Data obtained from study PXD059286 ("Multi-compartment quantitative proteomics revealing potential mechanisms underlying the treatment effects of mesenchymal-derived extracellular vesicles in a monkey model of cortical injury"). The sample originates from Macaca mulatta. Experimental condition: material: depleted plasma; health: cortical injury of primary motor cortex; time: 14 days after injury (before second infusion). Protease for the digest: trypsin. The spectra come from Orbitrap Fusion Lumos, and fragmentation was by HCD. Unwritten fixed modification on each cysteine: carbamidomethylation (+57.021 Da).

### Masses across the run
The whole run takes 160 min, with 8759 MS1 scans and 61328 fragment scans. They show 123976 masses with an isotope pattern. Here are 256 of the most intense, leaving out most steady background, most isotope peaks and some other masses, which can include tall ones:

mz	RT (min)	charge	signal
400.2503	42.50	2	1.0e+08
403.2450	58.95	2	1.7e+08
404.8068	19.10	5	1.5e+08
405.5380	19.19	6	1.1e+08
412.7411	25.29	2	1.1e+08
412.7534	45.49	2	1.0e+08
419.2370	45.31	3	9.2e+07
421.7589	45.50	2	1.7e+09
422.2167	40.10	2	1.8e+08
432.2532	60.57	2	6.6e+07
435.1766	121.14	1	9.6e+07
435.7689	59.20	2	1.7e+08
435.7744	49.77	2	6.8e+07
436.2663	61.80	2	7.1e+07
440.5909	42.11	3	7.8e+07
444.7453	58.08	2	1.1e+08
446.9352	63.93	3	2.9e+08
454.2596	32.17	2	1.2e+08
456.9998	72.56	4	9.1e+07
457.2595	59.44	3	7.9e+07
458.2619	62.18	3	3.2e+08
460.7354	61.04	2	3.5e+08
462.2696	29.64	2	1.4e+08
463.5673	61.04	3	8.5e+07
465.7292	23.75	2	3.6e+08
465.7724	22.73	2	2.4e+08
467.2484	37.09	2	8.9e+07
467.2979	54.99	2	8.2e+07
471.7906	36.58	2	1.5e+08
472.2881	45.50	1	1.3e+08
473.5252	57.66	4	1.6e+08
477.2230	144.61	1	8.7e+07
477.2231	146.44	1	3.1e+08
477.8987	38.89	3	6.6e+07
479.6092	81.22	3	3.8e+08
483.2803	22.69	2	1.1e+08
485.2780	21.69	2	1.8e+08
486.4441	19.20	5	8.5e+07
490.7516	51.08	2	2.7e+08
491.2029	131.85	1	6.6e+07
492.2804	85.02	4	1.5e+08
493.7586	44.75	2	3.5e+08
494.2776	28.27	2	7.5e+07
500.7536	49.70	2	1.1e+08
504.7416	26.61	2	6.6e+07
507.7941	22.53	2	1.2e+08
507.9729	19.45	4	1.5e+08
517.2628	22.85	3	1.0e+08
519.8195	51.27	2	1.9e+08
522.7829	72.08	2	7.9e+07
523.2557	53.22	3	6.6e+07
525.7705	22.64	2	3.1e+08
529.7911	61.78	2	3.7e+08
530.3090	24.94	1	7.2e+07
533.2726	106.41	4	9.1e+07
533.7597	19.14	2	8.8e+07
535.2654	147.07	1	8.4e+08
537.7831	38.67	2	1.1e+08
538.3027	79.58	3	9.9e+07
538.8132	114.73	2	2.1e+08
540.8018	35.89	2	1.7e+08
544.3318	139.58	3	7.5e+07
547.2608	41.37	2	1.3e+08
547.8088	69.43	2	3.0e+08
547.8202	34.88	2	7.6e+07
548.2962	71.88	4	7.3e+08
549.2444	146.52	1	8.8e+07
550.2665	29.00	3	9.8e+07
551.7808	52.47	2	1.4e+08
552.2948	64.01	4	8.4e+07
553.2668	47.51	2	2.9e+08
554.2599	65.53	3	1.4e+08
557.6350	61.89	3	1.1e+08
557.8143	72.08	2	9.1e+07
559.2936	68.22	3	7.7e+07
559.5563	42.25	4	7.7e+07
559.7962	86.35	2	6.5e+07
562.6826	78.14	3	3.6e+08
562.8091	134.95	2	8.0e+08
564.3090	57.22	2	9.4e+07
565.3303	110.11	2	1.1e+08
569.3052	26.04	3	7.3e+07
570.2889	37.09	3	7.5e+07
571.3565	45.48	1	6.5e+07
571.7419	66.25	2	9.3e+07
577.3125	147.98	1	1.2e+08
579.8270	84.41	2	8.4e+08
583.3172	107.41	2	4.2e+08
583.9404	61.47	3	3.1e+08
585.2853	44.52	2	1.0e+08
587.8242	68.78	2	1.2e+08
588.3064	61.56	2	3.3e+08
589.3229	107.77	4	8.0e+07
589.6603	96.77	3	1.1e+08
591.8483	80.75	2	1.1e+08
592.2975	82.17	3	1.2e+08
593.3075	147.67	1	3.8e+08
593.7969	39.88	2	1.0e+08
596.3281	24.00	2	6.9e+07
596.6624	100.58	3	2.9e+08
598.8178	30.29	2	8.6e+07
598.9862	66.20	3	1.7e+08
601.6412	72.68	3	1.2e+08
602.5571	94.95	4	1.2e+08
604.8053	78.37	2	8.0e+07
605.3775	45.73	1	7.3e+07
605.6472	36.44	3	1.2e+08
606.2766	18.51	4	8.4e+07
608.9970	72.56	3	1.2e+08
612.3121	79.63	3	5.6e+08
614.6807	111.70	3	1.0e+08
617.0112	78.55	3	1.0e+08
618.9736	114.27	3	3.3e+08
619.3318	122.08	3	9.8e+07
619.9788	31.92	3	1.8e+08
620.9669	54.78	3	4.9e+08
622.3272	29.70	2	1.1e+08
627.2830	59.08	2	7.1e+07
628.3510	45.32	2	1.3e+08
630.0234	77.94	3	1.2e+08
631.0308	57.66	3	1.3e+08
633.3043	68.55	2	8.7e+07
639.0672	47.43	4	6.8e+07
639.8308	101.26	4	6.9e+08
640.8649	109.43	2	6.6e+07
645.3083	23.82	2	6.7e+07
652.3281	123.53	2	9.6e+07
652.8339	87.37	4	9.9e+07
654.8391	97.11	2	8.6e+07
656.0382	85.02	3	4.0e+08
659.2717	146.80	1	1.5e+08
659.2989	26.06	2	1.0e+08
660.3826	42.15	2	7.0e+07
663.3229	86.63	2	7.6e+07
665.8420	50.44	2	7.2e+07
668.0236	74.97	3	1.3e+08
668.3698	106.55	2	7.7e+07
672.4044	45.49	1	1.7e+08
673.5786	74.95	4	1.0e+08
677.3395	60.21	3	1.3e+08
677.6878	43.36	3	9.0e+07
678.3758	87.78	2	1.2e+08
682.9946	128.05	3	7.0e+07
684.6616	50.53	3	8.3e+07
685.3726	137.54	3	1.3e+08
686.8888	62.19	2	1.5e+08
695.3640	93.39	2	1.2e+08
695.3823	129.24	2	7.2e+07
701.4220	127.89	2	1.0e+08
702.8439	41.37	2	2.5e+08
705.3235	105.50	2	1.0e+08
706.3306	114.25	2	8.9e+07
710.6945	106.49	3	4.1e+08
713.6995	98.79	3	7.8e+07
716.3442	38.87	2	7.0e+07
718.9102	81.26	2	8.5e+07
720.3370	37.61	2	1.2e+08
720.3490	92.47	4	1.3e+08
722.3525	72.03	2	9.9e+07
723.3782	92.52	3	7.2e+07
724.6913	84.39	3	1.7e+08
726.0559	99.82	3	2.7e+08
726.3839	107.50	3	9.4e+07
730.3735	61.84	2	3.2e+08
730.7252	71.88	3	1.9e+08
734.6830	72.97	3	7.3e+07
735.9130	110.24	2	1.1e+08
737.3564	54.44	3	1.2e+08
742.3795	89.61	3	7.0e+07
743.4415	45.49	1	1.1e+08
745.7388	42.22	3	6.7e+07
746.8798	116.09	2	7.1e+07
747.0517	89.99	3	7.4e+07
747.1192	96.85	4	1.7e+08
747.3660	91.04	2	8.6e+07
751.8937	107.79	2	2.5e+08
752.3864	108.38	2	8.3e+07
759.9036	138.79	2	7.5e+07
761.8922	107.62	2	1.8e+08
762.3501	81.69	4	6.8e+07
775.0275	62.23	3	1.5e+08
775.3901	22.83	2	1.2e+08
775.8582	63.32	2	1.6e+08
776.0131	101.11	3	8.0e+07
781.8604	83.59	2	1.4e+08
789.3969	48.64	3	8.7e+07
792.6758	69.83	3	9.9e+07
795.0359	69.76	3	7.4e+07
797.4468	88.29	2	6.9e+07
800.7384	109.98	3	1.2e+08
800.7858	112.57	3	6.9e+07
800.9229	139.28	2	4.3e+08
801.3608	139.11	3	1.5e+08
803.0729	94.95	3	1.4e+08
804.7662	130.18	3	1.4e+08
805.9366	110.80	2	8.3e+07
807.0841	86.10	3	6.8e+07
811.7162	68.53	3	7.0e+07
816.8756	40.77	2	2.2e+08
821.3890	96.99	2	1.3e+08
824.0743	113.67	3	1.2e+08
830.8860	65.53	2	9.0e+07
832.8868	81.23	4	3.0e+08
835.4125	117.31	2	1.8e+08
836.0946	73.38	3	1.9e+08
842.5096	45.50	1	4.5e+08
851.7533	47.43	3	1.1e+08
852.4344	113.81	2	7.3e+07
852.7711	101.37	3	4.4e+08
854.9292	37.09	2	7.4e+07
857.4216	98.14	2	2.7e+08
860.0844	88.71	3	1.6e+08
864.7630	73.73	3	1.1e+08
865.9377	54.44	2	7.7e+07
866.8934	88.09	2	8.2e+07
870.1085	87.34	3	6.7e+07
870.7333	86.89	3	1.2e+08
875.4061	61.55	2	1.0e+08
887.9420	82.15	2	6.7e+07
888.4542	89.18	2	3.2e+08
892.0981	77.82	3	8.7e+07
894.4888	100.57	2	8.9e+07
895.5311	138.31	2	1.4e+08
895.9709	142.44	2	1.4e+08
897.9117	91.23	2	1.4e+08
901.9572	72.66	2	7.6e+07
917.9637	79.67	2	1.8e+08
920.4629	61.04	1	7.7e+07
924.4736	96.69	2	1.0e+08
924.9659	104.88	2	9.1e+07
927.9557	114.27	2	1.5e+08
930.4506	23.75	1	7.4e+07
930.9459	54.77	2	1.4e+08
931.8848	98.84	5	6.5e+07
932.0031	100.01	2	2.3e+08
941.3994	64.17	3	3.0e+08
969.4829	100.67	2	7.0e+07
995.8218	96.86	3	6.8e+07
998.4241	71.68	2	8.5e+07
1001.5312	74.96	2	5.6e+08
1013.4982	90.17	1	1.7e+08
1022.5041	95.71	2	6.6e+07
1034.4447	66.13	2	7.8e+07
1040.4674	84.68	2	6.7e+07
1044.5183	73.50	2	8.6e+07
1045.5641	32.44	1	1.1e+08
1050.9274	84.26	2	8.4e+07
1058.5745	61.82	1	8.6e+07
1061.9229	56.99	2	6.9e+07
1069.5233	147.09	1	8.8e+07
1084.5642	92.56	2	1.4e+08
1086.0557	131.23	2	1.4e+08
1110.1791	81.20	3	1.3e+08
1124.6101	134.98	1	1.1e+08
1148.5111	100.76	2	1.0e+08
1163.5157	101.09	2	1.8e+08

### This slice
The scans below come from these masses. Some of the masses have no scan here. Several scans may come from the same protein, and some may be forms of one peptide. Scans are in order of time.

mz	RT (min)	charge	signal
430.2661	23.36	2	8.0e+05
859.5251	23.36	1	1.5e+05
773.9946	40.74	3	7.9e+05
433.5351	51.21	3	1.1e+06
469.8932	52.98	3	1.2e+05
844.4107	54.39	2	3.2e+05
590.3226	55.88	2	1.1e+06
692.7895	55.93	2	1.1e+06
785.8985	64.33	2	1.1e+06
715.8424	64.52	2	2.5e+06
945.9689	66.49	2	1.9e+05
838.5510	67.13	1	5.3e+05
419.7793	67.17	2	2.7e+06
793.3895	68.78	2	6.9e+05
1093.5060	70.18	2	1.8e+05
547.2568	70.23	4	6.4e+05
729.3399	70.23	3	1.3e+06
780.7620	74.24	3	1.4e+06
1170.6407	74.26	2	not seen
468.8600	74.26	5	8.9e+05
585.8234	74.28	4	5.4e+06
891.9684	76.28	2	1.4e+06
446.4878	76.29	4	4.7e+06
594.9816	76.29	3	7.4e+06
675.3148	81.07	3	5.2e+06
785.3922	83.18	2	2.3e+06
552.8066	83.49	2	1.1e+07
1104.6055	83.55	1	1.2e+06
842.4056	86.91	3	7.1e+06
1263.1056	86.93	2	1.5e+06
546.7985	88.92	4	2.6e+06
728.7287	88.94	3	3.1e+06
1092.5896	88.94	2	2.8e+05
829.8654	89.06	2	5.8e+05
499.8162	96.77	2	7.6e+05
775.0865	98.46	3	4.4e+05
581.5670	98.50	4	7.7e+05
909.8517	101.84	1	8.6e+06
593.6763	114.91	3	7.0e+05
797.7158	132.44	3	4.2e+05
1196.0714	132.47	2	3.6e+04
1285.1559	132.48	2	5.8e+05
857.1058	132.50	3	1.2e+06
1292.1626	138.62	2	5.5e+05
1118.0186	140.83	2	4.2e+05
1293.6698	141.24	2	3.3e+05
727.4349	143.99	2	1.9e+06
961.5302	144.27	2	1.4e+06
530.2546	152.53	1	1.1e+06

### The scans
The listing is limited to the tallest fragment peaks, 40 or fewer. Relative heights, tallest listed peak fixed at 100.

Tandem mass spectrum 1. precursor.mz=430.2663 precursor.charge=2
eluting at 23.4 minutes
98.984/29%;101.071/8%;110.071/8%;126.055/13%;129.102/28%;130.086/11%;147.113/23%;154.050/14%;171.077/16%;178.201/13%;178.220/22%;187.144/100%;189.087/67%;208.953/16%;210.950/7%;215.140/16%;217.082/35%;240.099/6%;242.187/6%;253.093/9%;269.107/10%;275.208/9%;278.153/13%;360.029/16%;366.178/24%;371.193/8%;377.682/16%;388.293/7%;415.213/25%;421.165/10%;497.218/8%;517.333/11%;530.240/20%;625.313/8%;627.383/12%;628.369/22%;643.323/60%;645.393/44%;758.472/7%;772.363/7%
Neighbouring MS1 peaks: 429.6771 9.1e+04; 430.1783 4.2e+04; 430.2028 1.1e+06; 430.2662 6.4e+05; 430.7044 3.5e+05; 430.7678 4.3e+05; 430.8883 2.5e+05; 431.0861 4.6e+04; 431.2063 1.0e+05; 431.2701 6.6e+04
Peak annotations:
ion	m/z
imm Q	101.071
y1-H2O	129.102
y1-NH3	130.086
y1	147.113
a2	187.144
b2	215.140
y2	275.208
int LQE	371.193
y3	388.293
y4	517.333
y5-H2O	627.383
y5-NH3	628.369
y5	645.393
y6	758.472
Match: TLQELKK, 95%
Source protein: Apolipoprotein B-100 (APOB, F7CEU1)
Likely co-fragmented peptide: SELDHMK (2+, m/z 430.20): b2 217.082, y2 278.153, y3 415.213, y4 530.240, y5 643.323, y6 772.363

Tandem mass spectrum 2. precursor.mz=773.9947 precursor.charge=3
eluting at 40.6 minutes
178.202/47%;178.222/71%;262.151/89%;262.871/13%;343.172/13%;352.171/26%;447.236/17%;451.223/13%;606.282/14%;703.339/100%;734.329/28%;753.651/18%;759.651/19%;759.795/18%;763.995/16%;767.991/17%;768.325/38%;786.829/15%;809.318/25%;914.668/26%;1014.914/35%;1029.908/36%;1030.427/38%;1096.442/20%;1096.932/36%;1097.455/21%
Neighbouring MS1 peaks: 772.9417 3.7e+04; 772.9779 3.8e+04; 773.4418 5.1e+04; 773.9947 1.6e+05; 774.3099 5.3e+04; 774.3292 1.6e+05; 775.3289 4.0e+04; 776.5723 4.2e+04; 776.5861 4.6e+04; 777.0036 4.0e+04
Peak annotations:
ion	m/z
y2	262.151
y7-H2O²⁺	343.172
y7²⁺	352.171
y6	606.282
y7	703.339
b13²⁺	759.795
prec-H2O³⁺	767.991
prec-NH3³⁺	768.325
b14²⁺	809.318
y19²⁺	1014.914
b19²⁺	1029.908
y20²⁺	1096.442
Match: KYTYNYEAESSSGVPGTADSR and a calcium ion in place of two protons (+37.947 Da), position not fixed by the fragments, 40%; or anything else, 60%
Source protein: Apolipoprotein B-100 (APOB, F7CEU1), if the peptide is right

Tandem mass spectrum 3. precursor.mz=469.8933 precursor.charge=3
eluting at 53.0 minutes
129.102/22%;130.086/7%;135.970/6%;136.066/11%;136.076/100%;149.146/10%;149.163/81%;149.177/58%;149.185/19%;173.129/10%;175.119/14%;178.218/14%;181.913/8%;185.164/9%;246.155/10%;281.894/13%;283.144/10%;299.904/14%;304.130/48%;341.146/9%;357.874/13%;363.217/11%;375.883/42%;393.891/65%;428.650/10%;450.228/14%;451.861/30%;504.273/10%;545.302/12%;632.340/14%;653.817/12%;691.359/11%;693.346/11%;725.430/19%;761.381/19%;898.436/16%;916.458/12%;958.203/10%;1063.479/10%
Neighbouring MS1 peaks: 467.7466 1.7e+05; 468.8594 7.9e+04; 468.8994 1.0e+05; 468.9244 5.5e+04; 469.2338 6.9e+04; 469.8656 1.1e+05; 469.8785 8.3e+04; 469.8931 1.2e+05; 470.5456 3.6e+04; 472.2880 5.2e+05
Peak annotations:
ion	m/z
y1	175.119
y2	246.155
y5	545.302
y6	632.340
y11²⁺	653.817
y7	761.381
y8	898.436
Match: TNFFHESGLEAR, 90%
Source protein: a variant or close relative of Apolipoprotein B-100 (APOB, F7CEU1)

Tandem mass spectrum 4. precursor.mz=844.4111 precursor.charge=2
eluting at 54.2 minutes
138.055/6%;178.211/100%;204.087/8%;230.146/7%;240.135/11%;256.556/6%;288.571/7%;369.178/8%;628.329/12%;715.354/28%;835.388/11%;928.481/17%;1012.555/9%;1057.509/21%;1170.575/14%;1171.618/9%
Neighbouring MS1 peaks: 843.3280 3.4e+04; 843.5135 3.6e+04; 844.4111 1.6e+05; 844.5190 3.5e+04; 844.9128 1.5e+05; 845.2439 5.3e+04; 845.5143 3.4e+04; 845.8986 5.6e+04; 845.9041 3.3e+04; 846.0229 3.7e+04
Peak annotations:
ion	m/z
a2	230.146
b2-H2O	240.135
b3-H2O	369.178
y5	628.329
y6	715.354
y8	928.481
y9	1057.509
y10	1170.575
Match: EKEMLENVSPVCPR, 90%
Source protein: Apolipoprotein B-100 (APOB, F7CEU1)

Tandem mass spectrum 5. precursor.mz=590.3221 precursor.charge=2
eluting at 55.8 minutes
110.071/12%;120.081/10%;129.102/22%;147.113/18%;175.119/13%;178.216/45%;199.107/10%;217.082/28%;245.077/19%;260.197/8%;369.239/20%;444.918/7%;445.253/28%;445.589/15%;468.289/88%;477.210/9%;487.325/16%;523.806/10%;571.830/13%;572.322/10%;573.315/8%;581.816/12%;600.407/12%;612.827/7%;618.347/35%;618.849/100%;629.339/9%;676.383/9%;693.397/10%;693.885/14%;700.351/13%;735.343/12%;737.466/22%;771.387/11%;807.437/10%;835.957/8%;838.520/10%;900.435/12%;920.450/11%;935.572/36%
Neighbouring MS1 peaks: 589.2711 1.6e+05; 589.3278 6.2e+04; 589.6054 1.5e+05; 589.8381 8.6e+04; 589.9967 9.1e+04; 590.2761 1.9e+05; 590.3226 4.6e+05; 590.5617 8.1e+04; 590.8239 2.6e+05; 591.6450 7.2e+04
Peak annotations:
ion	m/z
imm H	110.071
y1-H2O	129.102
y1	147.113
int PT	199.107
a2	217.082
b2	245.077
y2	260.197
y6²⁺	369.239
y8²⁺	468.289
y4	487.325
y9-H2O²⁺	523.806
prec-NH3²⁺	581.816
y5	600.407
int PTHILN	676.383
y6	737.466
y7	838.520
b8	920.450
y8	935.572
Match: DEPTHILNIK, 99%
Source protein: Apolipoprotein B-100 (APOB, F7CEU1)

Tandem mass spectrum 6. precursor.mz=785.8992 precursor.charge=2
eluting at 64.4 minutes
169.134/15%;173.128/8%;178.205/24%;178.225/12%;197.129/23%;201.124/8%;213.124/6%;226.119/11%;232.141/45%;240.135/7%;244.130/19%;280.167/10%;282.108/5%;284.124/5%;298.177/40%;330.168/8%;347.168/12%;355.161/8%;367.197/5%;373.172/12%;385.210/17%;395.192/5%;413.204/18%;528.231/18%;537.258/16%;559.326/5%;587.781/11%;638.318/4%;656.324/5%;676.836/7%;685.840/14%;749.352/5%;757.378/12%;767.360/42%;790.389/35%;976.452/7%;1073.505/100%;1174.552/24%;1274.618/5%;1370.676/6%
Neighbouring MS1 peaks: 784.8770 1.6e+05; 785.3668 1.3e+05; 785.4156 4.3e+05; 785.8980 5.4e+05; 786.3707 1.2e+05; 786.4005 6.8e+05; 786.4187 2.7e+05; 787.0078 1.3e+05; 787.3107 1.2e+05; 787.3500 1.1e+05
Peak annotations:
ion	m/z
int PV-CO	169.134
a2	173.128
int PV	197.129
b2	201.124
b3-H2O	280.167
int PGE	284.124
b3	298.177
int GEPA	355.161
y10²⁺	537.258
y11²⁺	587.781
y13-H2O²⁺	676.836
y13²⁺	685.840
y7	790.389
y9	976.452
y10	1073.505
y11	1174.552
y13	1370.676
Match: SLPVTPGEPASISCR, 90%
Source protein: Ig-like domain-containing protein (A0A5F8ABM3)

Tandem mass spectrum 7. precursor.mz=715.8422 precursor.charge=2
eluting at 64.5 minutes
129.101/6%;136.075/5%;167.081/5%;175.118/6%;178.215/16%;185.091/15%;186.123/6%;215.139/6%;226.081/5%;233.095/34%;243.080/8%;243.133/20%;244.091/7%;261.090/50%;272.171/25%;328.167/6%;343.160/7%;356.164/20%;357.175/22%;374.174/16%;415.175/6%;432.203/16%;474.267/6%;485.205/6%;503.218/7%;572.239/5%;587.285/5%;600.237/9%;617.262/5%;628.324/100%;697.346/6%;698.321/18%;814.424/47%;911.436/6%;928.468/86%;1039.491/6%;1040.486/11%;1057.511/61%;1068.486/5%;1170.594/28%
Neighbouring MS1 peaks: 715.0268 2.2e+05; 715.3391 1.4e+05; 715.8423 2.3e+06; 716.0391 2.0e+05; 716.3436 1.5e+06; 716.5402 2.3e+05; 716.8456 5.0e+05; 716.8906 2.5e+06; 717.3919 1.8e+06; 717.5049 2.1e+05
Relative to scan 4, this peptide measures about 257.14 Da lighter. Recurring here: that scan's y5, y8, y9 and y10.
Peak annotations:
ion	m/z
int SP-H2O	167.081
y1	175.118
int SP	185.091
int LE-CO	215.139
int EN-H2O	226.081
a2	233.095
b2-H2O	243.080
int LE	243.133
int EN	244.091
b2	261.090
y2	272.171
int ENV	343.160
b3-H2O	356.164
int LEN	357.175
b3	374.174
y3-NH3	415.175
y3	432.203
b4-H2O	485.205
b4	503.218
b5-NH3	600.237
b5	617.262
y5	628.324
y6-H2O	697.346
b6-H2O	698.321
y7	814.424
y8-NH3	911.436
y8	928.468
y9-H2O	1039.491
y9-NH3	1040.486
y9	1057.511
y10	1170.594
Match: EMLENVSPVCPR, 99%
Source protein: Apolipoprotein B-100 (APOB, F7CEU1)

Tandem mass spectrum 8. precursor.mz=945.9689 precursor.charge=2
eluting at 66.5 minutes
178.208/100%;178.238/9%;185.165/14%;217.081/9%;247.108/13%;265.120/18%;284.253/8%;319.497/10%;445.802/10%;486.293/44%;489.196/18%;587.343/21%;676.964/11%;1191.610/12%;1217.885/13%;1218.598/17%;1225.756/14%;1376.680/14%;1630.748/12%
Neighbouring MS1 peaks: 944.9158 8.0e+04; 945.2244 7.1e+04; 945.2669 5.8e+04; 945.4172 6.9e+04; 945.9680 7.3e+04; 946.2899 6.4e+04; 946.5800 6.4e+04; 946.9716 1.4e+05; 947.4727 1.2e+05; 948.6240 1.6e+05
Peak annotations:
ion	m/z
a2	185.165
y4	486.293
y5	587.343
y10	1191.610
y12	1376.680
Match: VIGNMGQTM[Oxidation]EQVTPELK, 90%
Source protein: Apolipoprotein B-100 (APOB, F7CEU1)

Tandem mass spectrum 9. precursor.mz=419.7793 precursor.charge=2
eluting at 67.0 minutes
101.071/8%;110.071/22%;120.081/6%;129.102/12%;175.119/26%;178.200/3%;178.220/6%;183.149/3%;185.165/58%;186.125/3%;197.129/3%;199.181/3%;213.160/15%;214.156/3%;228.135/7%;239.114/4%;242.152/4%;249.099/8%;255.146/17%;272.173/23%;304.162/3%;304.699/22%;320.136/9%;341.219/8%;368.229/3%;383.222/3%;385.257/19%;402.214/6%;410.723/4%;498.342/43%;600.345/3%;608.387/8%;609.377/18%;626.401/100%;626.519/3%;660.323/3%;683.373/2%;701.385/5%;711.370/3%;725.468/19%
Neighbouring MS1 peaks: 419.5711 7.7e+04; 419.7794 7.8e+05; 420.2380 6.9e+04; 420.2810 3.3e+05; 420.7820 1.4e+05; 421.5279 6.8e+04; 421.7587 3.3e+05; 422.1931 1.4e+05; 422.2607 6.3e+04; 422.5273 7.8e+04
Peak annotations:
ion	m/z
imm Q	101.071
y1	175.119
a2	185.165
b2	213.160
int QL-CO	214.156
int VQ	228.135
int QL	242.152
y2-NH3	255.146
y2	272.173
b3	341.219
y3-NH3	368.229
y3	385.257
y4	498.342
y5-NH3	609.377
y5	626.401
y6	725.468
Match: IVQLLPR, 99%
Source protein: Apolipoprotein B-100 (APOB, F7CEU1)

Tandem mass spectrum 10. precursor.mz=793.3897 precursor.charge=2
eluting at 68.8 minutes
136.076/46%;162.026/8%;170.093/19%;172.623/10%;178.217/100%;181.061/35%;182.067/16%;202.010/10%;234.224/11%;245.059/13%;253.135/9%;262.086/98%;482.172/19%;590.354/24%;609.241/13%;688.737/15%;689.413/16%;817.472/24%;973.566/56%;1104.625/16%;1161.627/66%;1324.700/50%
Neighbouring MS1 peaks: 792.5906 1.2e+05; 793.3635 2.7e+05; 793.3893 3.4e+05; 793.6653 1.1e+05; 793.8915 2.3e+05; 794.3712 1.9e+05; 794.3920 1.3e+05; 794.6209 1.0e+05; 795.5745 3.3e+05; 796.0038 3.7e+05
Peak annotations:
ion	m/z
imm Y	136.076
b2-NH3	245.059
b2	262.086
b4	482.172
y5	590.354
y6	689.413
y7	817.472
y9	973.566
y10	1104.625
y11	1161.627
y12	1324.700
Match: NM[Oxidation]YGMGVQVTQTLK, 99%
Source protein: Apolipoprotein B-100 (APOB, F7CEU1)

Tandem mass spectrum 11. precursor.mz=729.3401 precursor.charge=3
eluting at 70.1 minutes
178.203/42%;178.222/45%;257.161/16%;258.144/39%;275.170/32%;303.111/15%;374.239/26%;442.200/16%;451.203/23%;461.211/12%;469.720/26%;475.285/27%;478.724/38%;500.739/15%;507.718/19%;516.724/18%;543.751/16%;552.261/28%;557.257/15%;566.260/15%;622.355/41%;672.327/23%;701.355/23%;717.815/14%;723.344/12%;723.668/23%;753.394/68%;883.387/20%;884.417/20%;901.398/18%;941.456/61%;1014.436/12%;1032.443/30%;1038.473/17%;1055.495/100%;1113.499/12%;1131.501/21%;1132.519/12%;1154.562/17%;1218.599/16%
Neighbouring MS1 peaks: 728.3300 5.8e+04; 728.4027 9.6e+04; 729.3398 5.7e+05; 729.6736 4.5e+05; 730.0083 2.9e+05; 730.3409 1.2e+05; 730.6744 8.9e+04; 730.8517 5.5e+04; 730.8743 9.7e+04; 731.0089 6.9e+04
Peak annotations:
ion	m/z
y2-H2O	257.161
y2-NH3	258.144
y2	275.170
int NGM	303.111
y3	374.239
b7-H2O²⁺	442.200
b7²⁺	451.203
y4	475.285
b8-H2O²⁺	507.718
b8²⁺	516.724
b9-H2O²⁺	557.257
b9²⁺	566.260
y5	622.355
prec-NH3³⁺	723.668
y6	753.394
b7-H2O	883.387
b7	901.398
y8	941.456
b8-H2O	1014.436
b8	1032.443
y9-NH3	1038.473
y9	1055.495
b9-H2O	1113.499
b9	1131.501
y10	1154.562
Match: EDKREQDMVNGMMFTVQK, 99%
Source protein: Apolipoprotein B-100 (APOB, F7CEU1)

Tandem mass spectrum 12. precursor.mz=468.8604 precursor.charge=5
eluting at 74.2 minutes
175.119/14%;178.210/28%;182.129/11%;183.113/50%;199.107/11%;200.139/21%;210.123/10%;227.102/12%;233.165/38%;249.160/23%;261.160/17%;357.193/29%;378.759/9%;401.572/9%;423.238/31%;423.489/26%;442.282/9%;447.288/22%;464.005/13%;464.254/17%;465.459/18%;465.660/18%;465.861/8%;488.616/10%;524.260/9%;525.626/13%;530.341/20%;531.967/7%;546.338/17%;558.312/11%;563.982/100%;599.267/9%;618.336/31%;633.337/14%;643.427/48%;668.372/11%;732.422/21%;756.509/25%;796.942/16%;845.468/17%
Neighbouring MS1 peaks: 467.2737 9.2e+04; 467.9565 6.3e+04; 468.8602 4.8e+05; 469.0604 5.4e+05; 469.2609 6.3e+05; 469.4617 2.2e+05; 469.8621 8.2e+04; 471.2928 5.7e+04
Peak annotations:
ion	m/z
y1	175.119
int PT	199.107
a2	200.139
b2-H2O	210.123
int PE	227.102
int FL-CO	233.165
int FL	261.160
b3-H2O	357.193
y6²⁺	378.759
y7²⁺	447.288
prec-NH3⁵⁺	465.459
prec-NH3⁵⁺ M+1	465.660
prec-NH3⁵⁺ M+2	465.861
y12³⁺	488.616
y4	530.341
y9²⁺	546.338
y14³⁺	563.982
int PEKDE	599.267
y15³⁺	618.336
b5-H2O	633.337
y5	643.427
y11²⁺	668.372
y12²⁺	732.422
y6	756.509
y13²⁺	796.942
y14²⁺	845.468
Match: QVFLYPEKDEPTHILNIKR, 99%
Source protein: Apolipoprotein B-100 (APOB, F7CEU1)

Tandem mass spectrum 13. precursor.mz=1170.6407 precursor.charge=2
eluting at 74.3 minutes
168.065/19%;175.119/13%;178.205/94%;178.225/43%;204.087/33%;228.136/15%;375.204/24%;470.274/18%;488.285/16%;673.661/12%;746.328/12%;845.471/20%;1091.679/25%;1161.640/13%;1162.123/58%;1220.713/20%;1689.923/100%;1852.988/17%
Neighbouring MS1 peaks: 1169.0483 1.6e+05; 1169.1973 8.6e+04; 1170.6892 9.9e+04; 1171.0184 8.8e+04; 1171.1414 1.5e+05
Peak annotations:
ion	m/z
y1	175.119
b2	228.136
b3	375.204
b4-H2O	470.274
b4	488.285
y14²⁺	845.471
y9	1091.679
prec-H2O²⁺	1161.640
prec-NH3²⁺	1162.123
y10	1220.713
y14	1689.923
y15	1852.988
Match: QVFLYPEKDEPTHILNIKR, 90%
Source protein: Apolipoprotein B-100 (APOB, F7CEU1)

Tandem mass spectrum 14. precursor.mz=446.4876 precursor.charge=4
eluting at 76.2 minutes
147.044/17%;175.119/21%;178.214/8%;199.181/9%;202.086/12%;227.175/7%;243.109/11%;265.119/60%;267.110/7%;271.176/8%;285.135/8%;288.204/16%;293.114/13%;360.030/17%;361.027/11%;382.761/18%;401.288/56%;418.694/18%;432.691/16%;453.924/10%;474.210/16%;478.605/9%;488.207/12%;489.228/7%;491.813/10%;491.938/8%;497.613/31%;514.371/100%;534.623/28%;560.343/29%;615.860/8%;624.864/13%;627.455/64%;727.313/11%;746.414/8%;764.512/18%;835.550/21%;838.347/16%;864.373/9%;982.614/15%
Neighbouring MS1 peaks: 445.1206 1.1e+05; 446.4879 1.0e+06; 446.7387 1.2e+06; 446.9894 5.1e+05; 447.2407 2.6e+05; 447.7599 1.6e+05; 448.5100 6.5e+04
Peak annotations:
ion	m/z
y1	175.119
int LL-CO	199.181
int LL	227.175
int GGQ	243.109
a2	265.119
int EH	267.110
y2-NH3	271.176
int HF	285.135
y2	288.204
b2	293.114
y6²⁺	382.761
y3	401.288
y12³⁺	478.605
y8²⁺	491.813
y13³⁺	497.613
y4	514.371
y9²⁺	560.343
y10-H2O²⁺	615.860
y10²⁺	624.864
y5	627.455
y6	764.512
y7	835.550
y8	982.614
Match: YEGGQEHFAHLLILR, 99%
Source protein: Alpha-1-acid glycoprotein (ORM1, F7H7G9)

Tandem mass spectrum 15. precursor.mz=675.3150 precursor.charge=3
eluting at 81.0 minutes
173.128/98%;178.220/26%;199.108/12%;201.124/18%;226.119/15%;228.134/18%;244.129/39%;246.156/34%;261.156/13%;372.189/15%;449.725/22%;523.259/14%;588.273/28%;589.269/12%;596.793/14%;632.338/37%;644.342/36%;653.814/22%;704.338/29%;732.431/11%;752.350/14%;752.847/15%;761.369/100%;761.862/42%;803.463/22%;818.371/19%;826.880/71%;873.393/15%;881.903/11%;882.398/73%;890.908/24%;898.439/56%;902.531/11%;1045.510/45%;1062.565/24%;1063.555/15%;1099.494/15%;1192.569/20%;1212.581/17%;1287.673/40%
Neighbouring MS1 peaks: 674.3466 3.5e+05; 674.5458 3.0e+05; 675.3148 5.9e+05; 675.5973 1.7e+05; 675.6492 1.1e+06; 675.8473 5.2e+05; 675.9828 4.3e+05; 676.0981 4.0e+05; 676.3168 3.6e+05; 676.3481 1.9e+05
Against scan 3, this peptide measures about 616.27 Da heavier. Shared peaks include that scan's y2, y6, y8 and y11²⁺.
Peak annotations:
ion	m/z
b3-H2O	226.119
int VQ	228.134
b3	244.129
y2	246.156
b4	372.189
y8²⁺	449.725
y9²⁺	523.259
y10-NH3²⁺	588.273
y10²⁺	596.793
y6	632.338
y11²⁺	653.814
y12²⁺	704.338
y13-H2O²⁺	752.350
y13-NH3²⁺	752.847
y14-NH3²⁺	818.371
y14²⁺	826.880
y15-H2O²⁺	881.903
y15-NH3²⁺	882.398
y15²⁺	890.908
y8	898.439
y9	1045.510
y10	1192.569
Match: SGVQMNTNFFHESGLEAR, 99%
Source protein: a variant or close relative of Apolipoprotein B-100 (APOB, F7CEU1)

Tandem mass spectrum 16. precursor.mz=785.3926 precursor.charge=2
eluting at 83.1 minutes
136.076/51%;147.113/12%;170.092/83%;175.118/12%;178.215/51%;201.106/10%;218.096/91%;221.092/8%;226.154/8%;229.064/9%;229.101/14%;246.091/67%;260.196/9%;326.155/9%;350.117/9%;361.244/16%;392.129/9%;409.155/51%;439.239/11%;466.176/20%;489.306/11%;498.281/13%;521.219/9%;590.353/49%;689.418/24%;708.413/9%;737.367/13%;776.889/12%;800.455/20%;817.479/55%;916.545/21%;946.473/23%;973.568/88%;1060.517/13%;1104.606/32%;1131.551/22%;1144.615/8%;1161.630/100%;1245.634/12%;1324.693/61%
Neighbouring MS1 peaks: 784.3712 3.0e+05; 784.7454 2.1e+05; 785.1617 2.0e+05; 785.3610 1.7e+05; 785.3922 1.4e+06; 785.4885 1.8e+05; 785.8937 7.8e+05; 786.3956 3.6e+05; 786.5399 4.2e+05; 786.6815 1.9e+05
Against scan 10, the neutral mass is about 15.99 Da lighter. Shared peaks include that scan's y5, y6, y7, y9, y10, y11 and y12. Moved by the same mass: that scan's b2 to 246.091, b4 to 466.176.
Peak annotations:
ion	m/z
imm Y	136.076
y1	147.113
a2	218.096
int YG	221.092
b2-NH3	229.064
b2	246.091
y2	260.196
y3	361.244
b3-NH3	392.129
b3	409.155
b4	466.176
y4	489.306
y5	590.353
y6	689.418
y7-NH3	800.455
y7	817.479
y8	916.545
y9	973.568
y10	1104.606
y11-NH3	1144.615
y11	1161.630
y12	1324.693
Match: NMYGMGVQVTQTLK, 99%
Source protein: Apolipoprotein B-100 (APOB, F7CEU1)

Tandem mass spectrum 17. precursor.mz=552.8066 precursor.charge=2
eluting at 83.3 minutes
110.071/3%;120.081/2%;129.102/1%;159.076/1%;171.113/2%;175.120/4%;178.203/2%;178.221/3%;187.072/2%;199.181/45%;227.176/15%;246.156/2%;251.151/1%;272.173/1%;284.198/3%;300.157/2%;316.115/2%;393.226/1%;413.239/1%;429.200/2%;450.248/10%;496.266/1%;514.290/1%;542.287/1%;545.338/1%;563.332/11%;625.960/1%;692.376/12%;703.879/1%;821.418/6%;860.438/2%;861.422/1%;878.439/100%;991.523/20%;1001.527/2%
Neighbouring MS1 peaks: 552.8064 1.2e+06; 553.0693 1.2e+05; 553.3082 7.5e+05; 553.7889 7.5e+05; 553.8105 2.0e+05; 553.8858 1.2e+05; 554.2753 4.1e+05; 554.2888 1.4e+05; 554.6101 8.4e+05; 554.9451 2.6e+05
Peak annotations:
ion	m/z
imm F	120.081
int GE-CO	159.076
int LG	171.113
y1	175.120
int GE	187.072
a2	199.181
b2	227.176
y2	246.156
b3	284.198
int LGE	300.157
int GEE	316.115
y3	393.226
b4	413.239
int LGEE	429.200
y4	450.248
y9²⁺	496.266
a5	514.290
b5	542.287
y5	563.332
y6	692.376
y7	821.418
y8	878.439
y9	991.523
Match: ILGEELGFAR, 99%
Source protein: Apolipoprotein B-100 (APOB, F7CEU1)

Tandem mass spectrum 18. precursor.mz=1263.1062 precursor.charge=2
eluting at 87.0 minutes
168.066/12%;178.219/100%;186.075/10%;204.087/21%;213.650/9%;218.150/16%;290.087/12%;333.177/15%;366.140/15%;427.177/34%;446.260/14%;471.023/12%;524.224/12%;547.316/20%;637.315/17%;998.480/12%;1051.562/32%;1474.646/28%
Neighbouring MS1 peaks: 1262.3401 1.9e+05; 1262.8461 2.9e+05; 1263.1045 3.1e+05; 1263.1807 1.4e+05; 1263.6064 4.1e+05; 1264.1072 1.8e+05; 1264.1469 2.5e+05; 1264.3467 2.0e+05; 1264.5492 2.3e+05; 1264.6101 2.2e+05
Peak annotations:
ion	m/z
y2	218.150
y3	333.177
b4	427.177
y4	446.260
b5	524.224
y5	547.316
b6	637.315
b10	1051.562
y13	1474.646
Match: GMTHPLSTLISSSQSCQYTLDAK, 90%
Source protein: Apolipoprotein B-100 (APOB, F7CEU1)

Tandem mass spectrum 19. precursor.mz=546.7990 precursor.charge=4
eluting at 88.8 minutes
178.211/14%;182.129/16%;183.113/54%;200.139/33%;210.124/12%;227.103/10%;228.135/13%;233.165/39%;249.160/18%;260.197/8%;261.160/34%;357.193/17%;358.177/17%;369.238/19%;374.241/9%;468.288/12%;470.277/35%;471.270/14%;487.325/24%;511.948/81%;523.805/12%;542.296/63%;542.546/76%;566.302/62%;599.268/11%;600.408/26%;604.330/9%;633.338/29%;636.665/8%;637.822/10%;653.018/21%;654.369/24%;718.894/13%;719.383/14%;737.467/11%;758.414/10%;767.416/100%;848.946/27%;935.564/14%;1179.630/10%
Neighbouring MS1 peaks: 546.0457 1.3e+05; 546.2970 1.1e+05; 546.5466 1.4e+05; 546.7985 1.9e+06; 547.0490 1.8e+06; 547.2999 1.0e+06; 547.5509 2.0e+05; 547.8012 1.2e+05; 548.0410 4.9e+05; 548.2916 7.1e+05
Relative to scan 12, the neutral mass is about 156.10 Da lighter. Shifted by that mass, divided by the ion's charge: that scan's y4 to 374.241 (y3 here), y5 to 487.325 (y4 here), y6 to 600.408 (y5 here), y7²⁺ to 369.238 (y6²⁺ here), y9²⁺ to 468.288 (y8²⁺ here).
Peak annotations:
ion	m/z
a2	200.139
b2-H2O	210.124
int PE	227.103
b2	228.135
int FL-CO	233.165
y2	260.197
int FL	261.160
b3-H2O	357.193
b3-NH3	358.177
y6²⁺	369.238
y3	374.241
y8²⁺	468.288
b4-H2O	470.277
y4	487.325
y13³⁺	511.948
y9-H2O²⁺	523.805
prec-H2O⁴⁺	542.296
prec-NH3⁴⁺	542.546
y14³⁺	566.302
int PEKDE	599.268
y5	600.408
b5-H2O	633.338
y16³⁺	653.018
y11²⁺	654.369
y12²⁺	718.894
y6	737.467
y13-H2O²⁺	758.414
y13²⁺	767.416
y14²⁺	848.946
y8	935.564
y10	1179.630
Match: QVFLYPEKDEPTHILNIK, 99%
Source protein: Apolipoprotein B-100 (APOB, F7CEU1)

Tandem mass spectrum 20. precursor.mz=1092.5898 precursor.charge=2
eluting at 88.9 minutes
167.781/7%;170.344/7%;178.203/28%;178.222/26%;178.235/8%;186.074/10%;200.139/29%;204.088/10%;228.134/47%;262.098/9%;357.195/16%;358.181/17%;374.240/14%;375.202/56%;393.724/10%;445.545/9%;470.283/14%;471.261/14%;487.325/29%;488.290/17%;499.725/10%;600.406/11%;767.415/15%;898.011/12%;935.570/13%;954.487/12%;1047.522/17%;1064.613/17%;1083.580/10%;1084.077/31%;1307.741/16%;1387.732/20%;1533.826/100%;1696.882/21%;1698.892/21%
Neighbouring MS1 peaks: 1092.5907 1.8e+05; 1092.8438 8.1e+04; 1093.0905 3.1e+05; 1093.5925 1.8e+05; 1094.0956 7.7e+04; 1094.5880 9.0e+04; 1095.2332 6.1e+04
Same neutral mass as scan 19, at another charge and at about the same time. Shared peaks include scan 19's b2, y3, y4, y5, y8 and y13²⁺.
Peak annotations:
ion	m/z
a2	200.139
b2	228.134
b3-H2O	357.195
b3-NH3	358.181
y3	374.240
b3	375.202
b4-H2O	470.283
b4-NH3	471.261
y4	487.325
b4	488.290
y5	600.406
y13²⁺	767.415
y8	935.570
b16-NH3²⁺	954.487
y9	1064.613
prec-H2O²⁺	1083.580
prec-NH3²⁺	1084.077
y11	1307.741
y13	1533.826
y14	1696.882
Match: QVFLYPEKDEPTHILNIK, 99%
Source protein: Apolipoprotein B-100 (APOB, F7CEU1)

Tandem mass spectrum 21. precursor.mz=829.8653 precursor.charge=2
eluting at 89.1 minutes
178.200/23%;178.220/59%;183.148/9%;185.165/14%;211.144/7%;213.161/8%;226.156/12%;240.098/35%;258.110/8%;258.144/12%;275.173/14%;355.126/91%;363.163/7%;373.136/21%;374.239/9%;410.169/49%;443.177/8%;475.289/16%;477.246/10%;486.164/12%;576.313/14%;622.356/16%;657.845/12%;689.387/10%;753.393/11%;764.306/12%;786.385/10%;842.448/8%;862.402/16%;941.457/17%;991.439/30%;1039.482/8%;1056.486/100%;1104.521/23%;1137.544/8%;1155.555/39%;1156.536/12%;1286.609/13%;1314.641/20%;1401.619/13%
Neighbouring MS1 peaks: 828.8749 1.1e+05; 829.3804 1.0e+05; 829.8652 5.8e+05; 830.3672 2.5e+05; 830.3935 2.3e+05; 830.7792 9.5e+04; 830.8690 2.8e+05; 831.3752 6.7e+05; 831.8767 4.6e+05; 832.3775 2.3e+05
Relative to scan 11, this peptide measures about 527.28 Da lighter. The peaks in common include that scan's y2, y3, y4, y5, y6 and y8.
Peak annotations:
ion	m/z
b2-H2O	240.098
b2	258.110
y2-NH3	258.144
y2	275.173
b3-H2O	355.126
b3	373.136
y3	374.239
y4	475.289
b4-H2O	486.164
y5	622.356
y6	753.393
y8	941.457
y9	1056.486
y10-H2O	1137.544
y10	1155.555
y11	1286.609
y12	1401.619
Match: EQDMVN[Deamidated]GMMFTVQK, 99%
Source protein: Apolipoprotein B-100 (APOB, F7CEU1)

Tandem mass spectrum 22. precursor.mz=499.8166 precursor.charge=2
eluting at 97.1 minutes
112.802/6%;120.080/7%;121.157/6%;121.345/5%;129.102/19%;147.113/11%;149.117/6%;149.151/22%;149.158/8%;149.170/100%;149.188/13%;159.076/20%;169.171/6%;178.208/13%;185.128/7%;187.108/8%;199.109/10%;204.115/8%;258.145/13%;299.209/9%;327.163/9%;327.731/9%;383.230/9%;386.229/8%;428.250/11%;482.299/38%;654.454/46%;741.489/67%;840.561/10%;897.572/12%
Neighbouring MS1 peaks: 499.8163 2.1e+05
Peak annotations:
ion	m/z
y1-H2O	129.102
y1	147.113
b2	159.076
b3	258.145
b4-H2O	327.163
y6²⁺	327.731
y6	654.454
y7	741.489
y8	840.561
y9	897.572
Match: TGVSPLALIK, 99%
Source protein: Apolipoprotein B-100 (APOB, F7CEU1)

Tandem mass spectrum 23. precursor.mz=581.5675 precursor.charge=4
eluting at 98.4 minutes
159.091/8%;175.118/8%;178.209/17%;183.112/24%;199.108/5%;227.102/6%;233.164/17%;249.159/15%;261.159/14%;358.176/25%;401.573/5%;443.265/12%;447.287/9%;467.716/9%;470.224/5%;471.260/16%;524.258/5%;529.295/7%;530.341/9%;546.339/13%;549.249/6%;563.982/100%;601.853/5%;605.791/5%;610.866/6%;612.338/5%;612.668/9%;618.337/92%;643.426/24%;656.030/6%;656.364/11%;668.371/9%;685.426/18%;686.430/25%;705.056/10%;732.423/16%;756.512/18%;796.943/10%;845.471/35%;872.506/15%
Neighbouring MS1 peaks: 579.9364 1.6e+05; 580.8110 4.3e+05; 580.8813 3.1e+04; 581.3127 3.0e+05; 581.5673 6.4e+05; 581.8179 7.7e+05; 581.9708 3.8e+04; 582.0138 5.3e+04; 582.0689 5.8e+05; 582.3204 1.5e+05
Compared with scan 12, the neutral mass is about 17.02 Da lighter. Shared peaks include that scan's y7²⁺, y9²⁺, y11²⁺, y12²⁺, y13²⁺, y14²⁺, y14³⁺ and y15³⁺.
Peak annotations:
ion	m/z
y1	175.118
a2	183.112
int PT	199.108
int PE	227.102
int FL-CO	233.164
int FL	261.159
b3	358.176
a4	443.265
y7²⁺	447.287
int PEKD	470.224
b4	471.260
y4	530.341
y9²⁺	546.339
y14³⁺	563.982
y10-H2O²⁺	601.853
y10²⁺	610.866
y15³⁺	618.337
y5	643.426
y16³⁺	656.030
y16³⁺ M+1	656.364
y11²⁺	668.371
y17³⁺	705.056
y12²⁺	732.423
y6	756.512
y13²⁺	796.943
y14²⁺	845.471
Match: [Gln->pyro-Glu]-QVFLYPEKDEPTHILNIKR, 99%
Source protein: Apolipoprotein B-100 (APOB, F7CEU1)

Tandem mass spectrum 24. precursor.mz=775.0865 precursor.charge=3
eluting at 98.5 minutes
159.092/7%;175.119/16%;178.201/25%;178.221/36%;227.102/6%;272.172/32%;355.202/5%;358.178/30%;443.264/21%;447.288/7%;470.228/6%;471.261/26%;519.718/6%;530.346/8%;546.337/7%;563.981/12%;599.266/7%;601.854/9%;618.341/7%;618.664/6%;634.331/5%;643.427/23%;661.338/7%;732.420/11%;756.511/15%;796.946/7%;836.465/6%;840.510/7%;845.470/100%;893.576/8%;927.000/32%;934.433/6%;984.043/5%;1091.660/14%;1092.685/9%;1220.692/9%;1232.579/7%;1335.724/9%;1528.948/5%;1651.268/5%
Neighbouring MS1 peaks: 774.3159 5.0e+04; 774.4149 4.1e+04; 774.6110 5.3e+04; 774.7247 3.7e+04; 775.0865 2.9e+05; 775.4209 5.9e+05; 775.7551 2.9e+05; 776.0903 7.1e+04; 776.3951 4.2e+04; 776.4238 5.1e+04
The same neutral mass as scan 23, in a different charge state and at about the same time. Recurring here: scan 23's y4, y5, y6, y7²⁺, y9²⁺, y12²⁺, y13²⁺ and y14²⁺.
Peak annotations:
ion	m/z
y1	175.119
int PE	227.102
b3	358.178
a4	443.264
y7²⁺	447.288
int PEKD	470.228
b4	471.261
y4	530.346
y9²⁺	546.337
int PEKDE	599.266
y10-H2O²⁺	601.854
b5	634.331
y5	643.427
y12²⁺	732.420
y6	756.511
y13²⁺	796.946
y14-H2O²⁺	836.465
y14²⁺	845.470
y7	893.576
y15²⁺	927.000
y9	1091.660
y10	1220.692
b10	1232.579
y11	1335.724
Match: [Gln->pyro-Glu]-QVFLYPEKDEPTHILNIKR, 99%
Source protein: Apolipoprotein B-100 (APOB, F7CEU1)

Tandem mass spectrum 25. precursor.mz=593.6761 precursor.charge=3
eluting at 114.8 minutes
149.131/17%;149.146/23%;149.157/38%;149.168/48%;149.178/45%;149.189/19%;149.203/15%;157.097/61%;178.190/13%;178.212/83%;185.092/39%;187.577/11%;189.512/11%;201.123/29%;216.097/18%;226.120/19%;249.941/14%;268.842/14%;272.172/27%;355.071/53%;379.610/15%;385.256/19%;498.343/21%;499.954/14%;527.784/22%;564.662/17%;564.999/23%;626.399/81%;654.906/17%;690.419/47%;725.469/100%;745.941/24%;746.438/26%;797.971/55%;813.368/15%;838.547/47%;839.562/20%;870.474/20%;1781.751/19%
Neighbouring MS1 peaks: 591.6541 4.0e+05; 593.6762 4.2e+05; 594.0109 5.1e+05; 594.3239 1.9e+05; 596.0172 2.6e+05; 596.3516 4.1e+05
Compared with scan 9, the neutral mass is about 940.46 Da heavier. Shared peaks include that scan's y2, y3, y4, y5 and y6.
Peak annotations:
ion	m/z
a2	157.097
b2	185.092
int SQ	216.097
y2	272.172
y3	385.256
y4	498.343
b10²⁺	527.784
y15³⁺	564.662
y15³⁺ M+1	564.999
y5	626.399
y11²⁺	654.906
y12²⁺	690.419
y6	725.469
y13-NH3²⁺	745.941
y13-NH3²⁺ M+1	746.438
y14²⁺	797.971
b8	813.368
y7	838.547
Match: SPSQADINKIVQLLPR, 99%
Source protein: Apolipoprotein B-100 (APOB, F7CEU1)

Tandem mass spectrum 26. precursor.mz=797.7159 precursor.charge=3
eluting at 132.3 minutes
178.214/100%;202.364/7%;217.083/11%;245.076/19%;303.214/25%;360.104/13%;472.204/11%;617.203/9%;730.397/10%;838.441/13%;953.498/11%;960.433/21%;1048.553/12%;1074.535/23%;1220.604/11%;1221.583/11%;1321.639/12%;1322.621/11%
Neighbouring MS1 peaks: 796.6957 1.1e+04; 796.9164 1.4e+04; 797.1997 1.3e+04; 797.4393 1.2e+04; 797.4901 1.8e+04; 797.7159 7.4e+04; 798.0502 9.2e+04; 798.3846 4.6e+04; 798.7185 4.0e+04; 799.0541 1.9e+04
Peak annotations:
ion	m/z
a2	217.083
b2	245.076
y2	303.214
b3	360.104
y9-NH3²⁺	472.204
b5	617.203
y7	730.397
y15²⁺	838.441
y9	960.433
y11	1220.604
y12	1321.639
Match: DEDQEVLLQTFLDDASPGDKR, 90%
Source protein: Apolipoprotein B-100 (APOB, F7CEU1)

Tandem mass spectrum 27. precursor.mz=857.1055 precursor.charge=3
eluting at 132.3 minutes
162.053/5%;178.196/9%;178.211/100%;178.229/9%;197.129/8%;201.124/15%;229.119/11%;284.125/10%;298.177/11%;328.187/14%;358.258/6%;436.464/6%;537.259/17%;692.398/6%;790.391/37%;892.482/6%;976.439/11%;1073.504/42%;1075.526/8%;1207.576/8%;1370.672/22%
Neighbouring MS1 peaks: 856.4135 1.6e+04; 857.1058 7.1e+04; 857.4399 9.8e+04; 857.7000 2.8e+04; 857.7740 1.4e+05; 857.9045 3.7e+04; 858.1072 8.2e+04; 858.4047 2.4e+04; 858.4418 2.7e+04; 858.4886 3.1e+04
Against scan 6, the neutral mass is about 998.51 Da heavier. Recurring here: scan 6's y7, y10, y10²⁺ and y13.
Peak annotations:
ion	m/z
int PV	197.129
a2	201.124
b2	229.119
int PGE	284.125
int PLS	298.177
b3	328.187
y10²⁺	537.259
y7	790.391
y10	1073.504
y13	1370.672
Match: DIVMTQTPLSLPVTPGEPASISCR, 90%
Source protein: Ig-like domain-containing protein (A0A5F8ABM3)

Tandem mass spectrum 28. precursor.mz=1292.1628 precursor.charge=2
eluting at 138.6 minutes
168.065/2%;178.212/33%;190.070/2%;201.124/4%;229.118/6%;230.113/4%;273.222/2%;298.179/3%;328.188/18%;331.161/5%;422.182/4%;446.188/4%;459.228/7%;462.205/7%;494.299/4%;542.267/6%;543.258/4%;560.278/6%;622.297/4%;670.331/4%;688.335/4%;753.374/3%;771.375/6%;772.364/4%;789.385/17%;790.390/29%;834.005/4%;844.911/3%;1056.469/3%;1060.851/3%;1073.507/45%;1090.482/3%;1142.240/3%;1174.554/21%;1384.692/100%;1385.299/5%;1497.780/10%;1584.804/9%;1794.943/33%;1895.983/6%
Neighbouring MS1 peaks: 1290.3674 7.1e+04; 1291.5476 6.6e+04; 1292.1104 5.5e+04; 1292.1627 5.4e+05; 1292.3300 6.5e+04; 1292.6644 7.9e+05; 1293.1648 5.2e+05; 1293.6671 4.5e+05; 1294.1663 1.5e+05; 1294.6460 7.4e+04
Peak annotations: none
Match: no peptide assigned

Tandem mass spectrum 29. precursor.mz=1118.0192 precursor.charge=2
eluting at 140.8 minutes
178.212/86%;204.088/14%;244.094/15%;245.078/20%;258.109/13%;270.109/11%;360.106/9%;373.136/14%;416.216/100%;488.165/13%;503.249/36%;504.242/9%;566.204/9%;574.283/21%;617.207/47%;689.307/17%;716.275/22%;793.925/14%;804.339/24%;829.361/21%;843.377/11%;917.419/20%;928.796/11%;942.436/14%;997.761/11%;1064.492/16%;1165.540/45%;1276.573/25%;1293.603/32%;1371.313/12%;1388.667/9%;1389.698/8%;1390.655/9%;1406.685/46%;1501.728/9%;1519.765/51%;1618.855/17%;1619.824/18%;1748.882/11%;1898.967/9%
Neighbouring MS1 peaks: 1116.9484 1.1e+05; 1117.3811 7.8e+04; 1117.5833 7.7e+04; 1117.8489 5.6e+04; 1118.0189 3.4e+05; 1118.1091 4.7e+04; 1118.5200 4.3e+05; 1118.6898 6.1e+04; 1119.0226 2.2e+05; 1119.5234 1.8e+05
Against scan 26, the neutral mass is about 156.10 Da lighter. Shared peaks include that scan's b2, b3 and b5. Moved by the same mass: that scan's y7 to 574.283 (y6 here), y9 to 804.339 (y8 here), y11 to 1064.492 (y10 here), y12 to 1165.540 (y11 here).
Peak annotations:
ion	m/z
int DQ	244.094
b2	245.078
int QE	258.109
int PGD	270.109
b3	360.106
int EDQ	373.136
y4	416.216
b4	488.165
y5	503.249
y6	574.283
b5	617.207
y7	689.307
b6	716.275
y8	804.339
b7	829.361
y9	917.419
b8	942.436
y10	1064.492
y11	1165.540
y12-NH3	1276.573
y12	1293.603
y13-H2O	1388.667
y13	1406.685
y14	1519.765
y15	1618.855
Match: DEDQEVLLQTFLDDASPGDK, 99%
Source protein: Apolipoprotein B-100 (APOB, F7CEU1)

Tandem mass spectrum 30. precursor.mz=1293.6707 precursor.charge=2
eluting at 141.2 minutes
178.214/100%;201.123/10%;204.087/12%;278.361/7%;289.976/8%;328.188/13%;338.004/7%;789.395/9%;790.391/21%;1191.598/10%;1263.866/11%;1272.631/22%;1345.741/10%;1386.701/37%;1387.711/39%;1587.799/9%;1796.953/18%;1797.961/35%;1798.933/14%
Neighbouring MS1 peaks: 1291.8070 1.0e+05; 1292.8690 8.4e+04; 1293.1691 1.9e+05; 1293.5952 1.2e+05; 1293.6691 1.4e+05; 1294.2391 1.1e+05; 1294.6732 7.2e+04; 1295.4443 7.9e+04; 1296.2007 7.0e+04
Peak annotations:
ion	m/z
a2	201.123
b3	328.188
b7	789.395
y7	790.391
y12-NH3	1272.631
y13	1386.701
y13 M+1	1387.711
y17	1796.953
y17 M+1	1797.961
Match: DIVMTQTPLSLPVTLGEPASISCR at M+1, 60%; or anything else, 40%
Source protein: a variant or close relative of Ig-like domain-containing protein (A0A5F8ABM3), if the peptide is right

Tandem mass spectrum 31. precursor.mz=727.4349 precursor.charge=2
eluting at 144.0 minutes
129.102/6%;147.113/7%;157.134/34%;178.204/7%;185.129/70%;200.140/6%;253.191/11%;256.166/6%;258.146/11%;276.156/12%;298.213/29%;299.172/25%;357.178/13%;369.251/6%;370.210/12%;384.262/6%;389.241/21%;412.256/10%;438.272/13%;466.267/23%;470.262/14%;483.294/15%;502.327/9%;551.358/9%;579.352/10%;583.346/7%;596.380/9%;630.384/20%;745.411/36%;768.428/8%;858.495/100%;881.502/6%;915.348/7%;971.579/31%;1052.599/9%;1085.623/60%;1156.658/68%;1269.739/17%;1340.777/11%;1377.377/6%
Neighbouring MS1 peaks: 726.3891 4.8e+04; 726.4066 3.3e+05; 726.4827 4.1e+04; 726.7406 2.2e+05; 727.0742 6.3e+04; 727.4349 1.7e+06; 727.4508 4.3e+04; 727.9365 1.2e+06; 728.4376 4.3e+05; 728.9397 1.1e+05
Peak annotations:
ion	m/z
y1-H2O	129.102
y1	147.113
a2	157.134
b2	185.129
int AIA	256.166
y2-H2O	258.146
y2	276.156
b3	298.213
int IAN	299.172
int IDQ	357.178
b4	369.251
int AIAN	370.210
y3	389.241
int IANI	412.256
b5-NH3	466.267
int IIDQ	470.262
b5	483.294
y4	502.327
b6-NH3	579.352
b6	596.380
y5	630.384
y6	745.411
y7	858.495
y8	971.579
y9	1085.623
y10	1156.658
y11	1269.739
y12	1340.777
Match: IAIANIIDQIIEK, 99%
Source protein: a variant or close relative of Apolipoprotein B-100 (APOB, F7CEU1)

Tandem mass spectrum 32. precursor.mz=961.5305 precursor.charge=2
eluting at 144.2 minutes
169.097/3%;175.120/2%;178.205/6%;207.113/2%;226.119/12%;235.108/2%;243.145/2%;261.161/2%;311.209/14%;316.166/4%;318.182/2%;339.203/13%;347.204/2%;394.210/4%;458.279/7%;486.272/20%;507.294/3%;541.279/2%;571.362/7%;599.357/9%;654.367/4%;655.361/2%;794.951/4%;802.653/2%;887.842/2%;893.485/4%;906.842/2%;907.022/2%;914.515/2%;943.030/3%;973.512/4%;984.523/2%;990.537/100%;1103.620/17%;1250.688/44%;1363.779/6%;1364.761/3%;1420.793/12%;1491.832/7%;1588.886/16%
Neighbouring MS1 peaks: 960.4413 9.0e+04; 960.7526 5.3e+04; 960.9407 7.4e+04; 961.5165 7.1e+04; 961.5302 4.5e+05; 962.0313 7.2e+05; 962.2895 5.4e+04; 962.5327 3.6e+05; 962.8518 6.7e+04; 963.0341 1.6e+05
Peak annotations:
ion	m/z
int PA	169.097
y1	175.120
a2	207.113
int PAG	226.119
b2	235.108
int IF	261.161
b3-H2O	316.166
int GIF	318.182
int PAGI	339.203
y3	347.204
int PAGIF	486.272
b6-H2O	541.279
int PAGIFI	599.357
b7-H2O	654.367
y15²⁺	794.951
y8	893.485
b9-H2O	914.515
y9-NH3	973.512
y9	990.537
y10	1103.620
y11	1250.688
y12	1363.779
y13	1420.793
y14	1491.832
y15	1588.886
Match: FSVPAGIFIPSFQALTAR, 99%
Source protein: a variant or close relative of Apolipoprotein B-100 (APOB, F7CEU1)

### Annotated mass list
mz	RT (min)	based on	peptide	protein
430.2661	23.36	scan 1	TLQELKK	APOB
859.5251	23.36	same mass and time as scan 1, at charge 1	TLQELKK	APOB
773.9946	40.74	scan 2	KYTYNYEAESSSGVPGTADSR, carrying a calcium ion in place of two protons (+37.947 Da) at an undetermined site (only a guess)	APOB, if the peptide is right
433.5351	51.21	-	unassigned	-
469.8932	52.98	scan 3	TNFFHESGLEAR	a variant or close relative of APOB
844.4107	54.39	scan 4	EKEMLENVSPVCPR	APOB
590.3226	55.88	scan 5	DEPTHILNIK	APOB
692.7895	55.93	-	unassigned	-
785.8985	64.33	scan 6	SLPVTPGEPASISCR	Ig-like domain-containing protein (A0A5F8ABM3)
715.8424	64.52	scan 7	EMLENVSPVCPR	APOB
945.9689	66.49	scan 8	VIGNMGQTM[Oxidation]EQVTPELK	APOB
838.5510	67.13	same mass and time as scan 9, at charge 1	IVQLLPR	APOB
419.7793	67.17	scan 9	IVQLLPR	APOB
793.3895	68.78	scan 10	NM[Oxidation]YGMGVQVTQTLK	APOB
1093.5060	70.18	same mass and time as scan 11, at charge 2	EDKREQDMVNGMMFTVQK	APOB
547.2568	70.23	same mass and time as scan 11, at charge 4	EDKREQDMVNGMMFTVQK	APOB
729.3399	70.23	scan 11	EDKREQDMVNGMMFTVQK	APOB
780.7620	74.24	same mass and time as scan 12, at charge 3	QVFLYPEKDEPTHILNIKR	APOB
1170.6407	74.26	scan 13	QVFLYPEKDEPTHILNIKR	APOB
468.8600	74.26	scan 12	QVFLYPEKDEPTHILNIKR	APOB
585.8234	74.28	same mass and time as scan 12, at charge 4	QVFLYPEKDEPTHILNIKR	APOB
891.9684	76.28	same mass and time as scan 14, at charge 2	YEGGQEHFAHLLILR	ORM1
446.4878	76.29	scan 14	YEGGQEHFAHLLILR	ORM1
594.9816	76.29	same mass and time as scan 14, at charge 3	YEGGQEHFAHLLILR	ORM1
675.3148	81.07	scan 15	SGVQMNTNFFHESGLEAR	a variant or close relative of APOB
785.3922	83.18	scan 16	NMYGMGVQVTQTLK	APOB
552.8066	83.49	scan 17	ILGEELGFAR	APOB
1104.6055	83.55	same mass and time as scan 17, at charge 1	ILGEELGFAR	APOB
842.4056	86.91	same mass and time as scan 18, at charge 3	GMTHPLSTLISSSQSCQYTLDAK	APOB
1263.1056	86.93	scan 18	GMTHPLSTLISSSQSCQYTLDAK	APOB
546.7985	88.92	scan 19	QVFLYPEKDEPTHILNIK	APOB
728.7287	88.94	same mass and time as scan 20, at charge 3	QVFLYPEKDEPTHILNIK	APOB
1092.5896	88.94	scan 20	QVFLYPEKDEPTHILNIK	APOB
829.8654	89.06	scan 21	EQDMVN[Deamidated]GMMFTVQK	APOB
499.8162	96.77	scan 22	TGVSPLALIK	APOB
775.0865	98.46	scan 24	[Gln->pyro-Glu]-QVFLYPEKDEPTHILNIKR	APOB
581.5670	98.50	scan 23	[Gln->pyro-Glu]-QVFLYPEKDEPTHILNIKR	APOB
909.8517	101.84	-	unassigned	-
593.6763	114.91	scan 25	SPSQADINKIVQLLPR	APOB
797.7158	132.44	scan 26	DEDQEVLLQTFLDDASPGDKR	APOB
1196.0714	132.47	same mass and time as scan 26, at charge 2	DEDQEVLLQTFLDDASPGDKR	APOB
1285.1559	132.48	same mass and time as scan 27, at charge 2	DIVMTQTPLSLPVTPGEPASISCR	Ig-like domain-containing protein (A0A5F8ABM3)
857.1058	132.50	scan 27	DIVMTQTPLSLPVTPGEPASISCR	Ig-like domain-containing protein (A0A5F8ABM3)
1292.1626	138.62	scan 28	unassigned	-
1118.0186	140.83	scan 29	DEDQEVLLQTFLDDASPGDK	APOB
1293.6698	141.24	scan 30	DIVMTQTPLSLPVTLGEPASISCR at M+1 (uncertain)	a variant or close relative of Ig-like domain-containing protein (A0A5F8ABM3), if the peptide is right
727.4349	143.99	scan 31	IAIANIIDQIIEK	a variant or close relative of APOB
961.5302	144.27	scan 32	FSVPAGIFIPSFQALTAR	a variant or close relative of APOB
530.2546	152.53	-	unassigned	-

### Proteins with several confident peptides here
- Scans 1, 3, 4, 5, 7, 8, 9, 10, 11, 12, 13, 15, 16, 17, 18, 19, 20, 21, 22, 23, 24, 25, 26, 29, 31 and 32: 21 peptides of Apolipoprotein B-100 (APOB, F7CEU1) or of its close relatives. Scan 2 may belong here too.
- Scans 6 and 27: 2 peptides of Ig-like domain-containing protein (A0A5F8ABM3). These scans cover residues 1-24 of its 129 residues. Scan 30 may belong here too.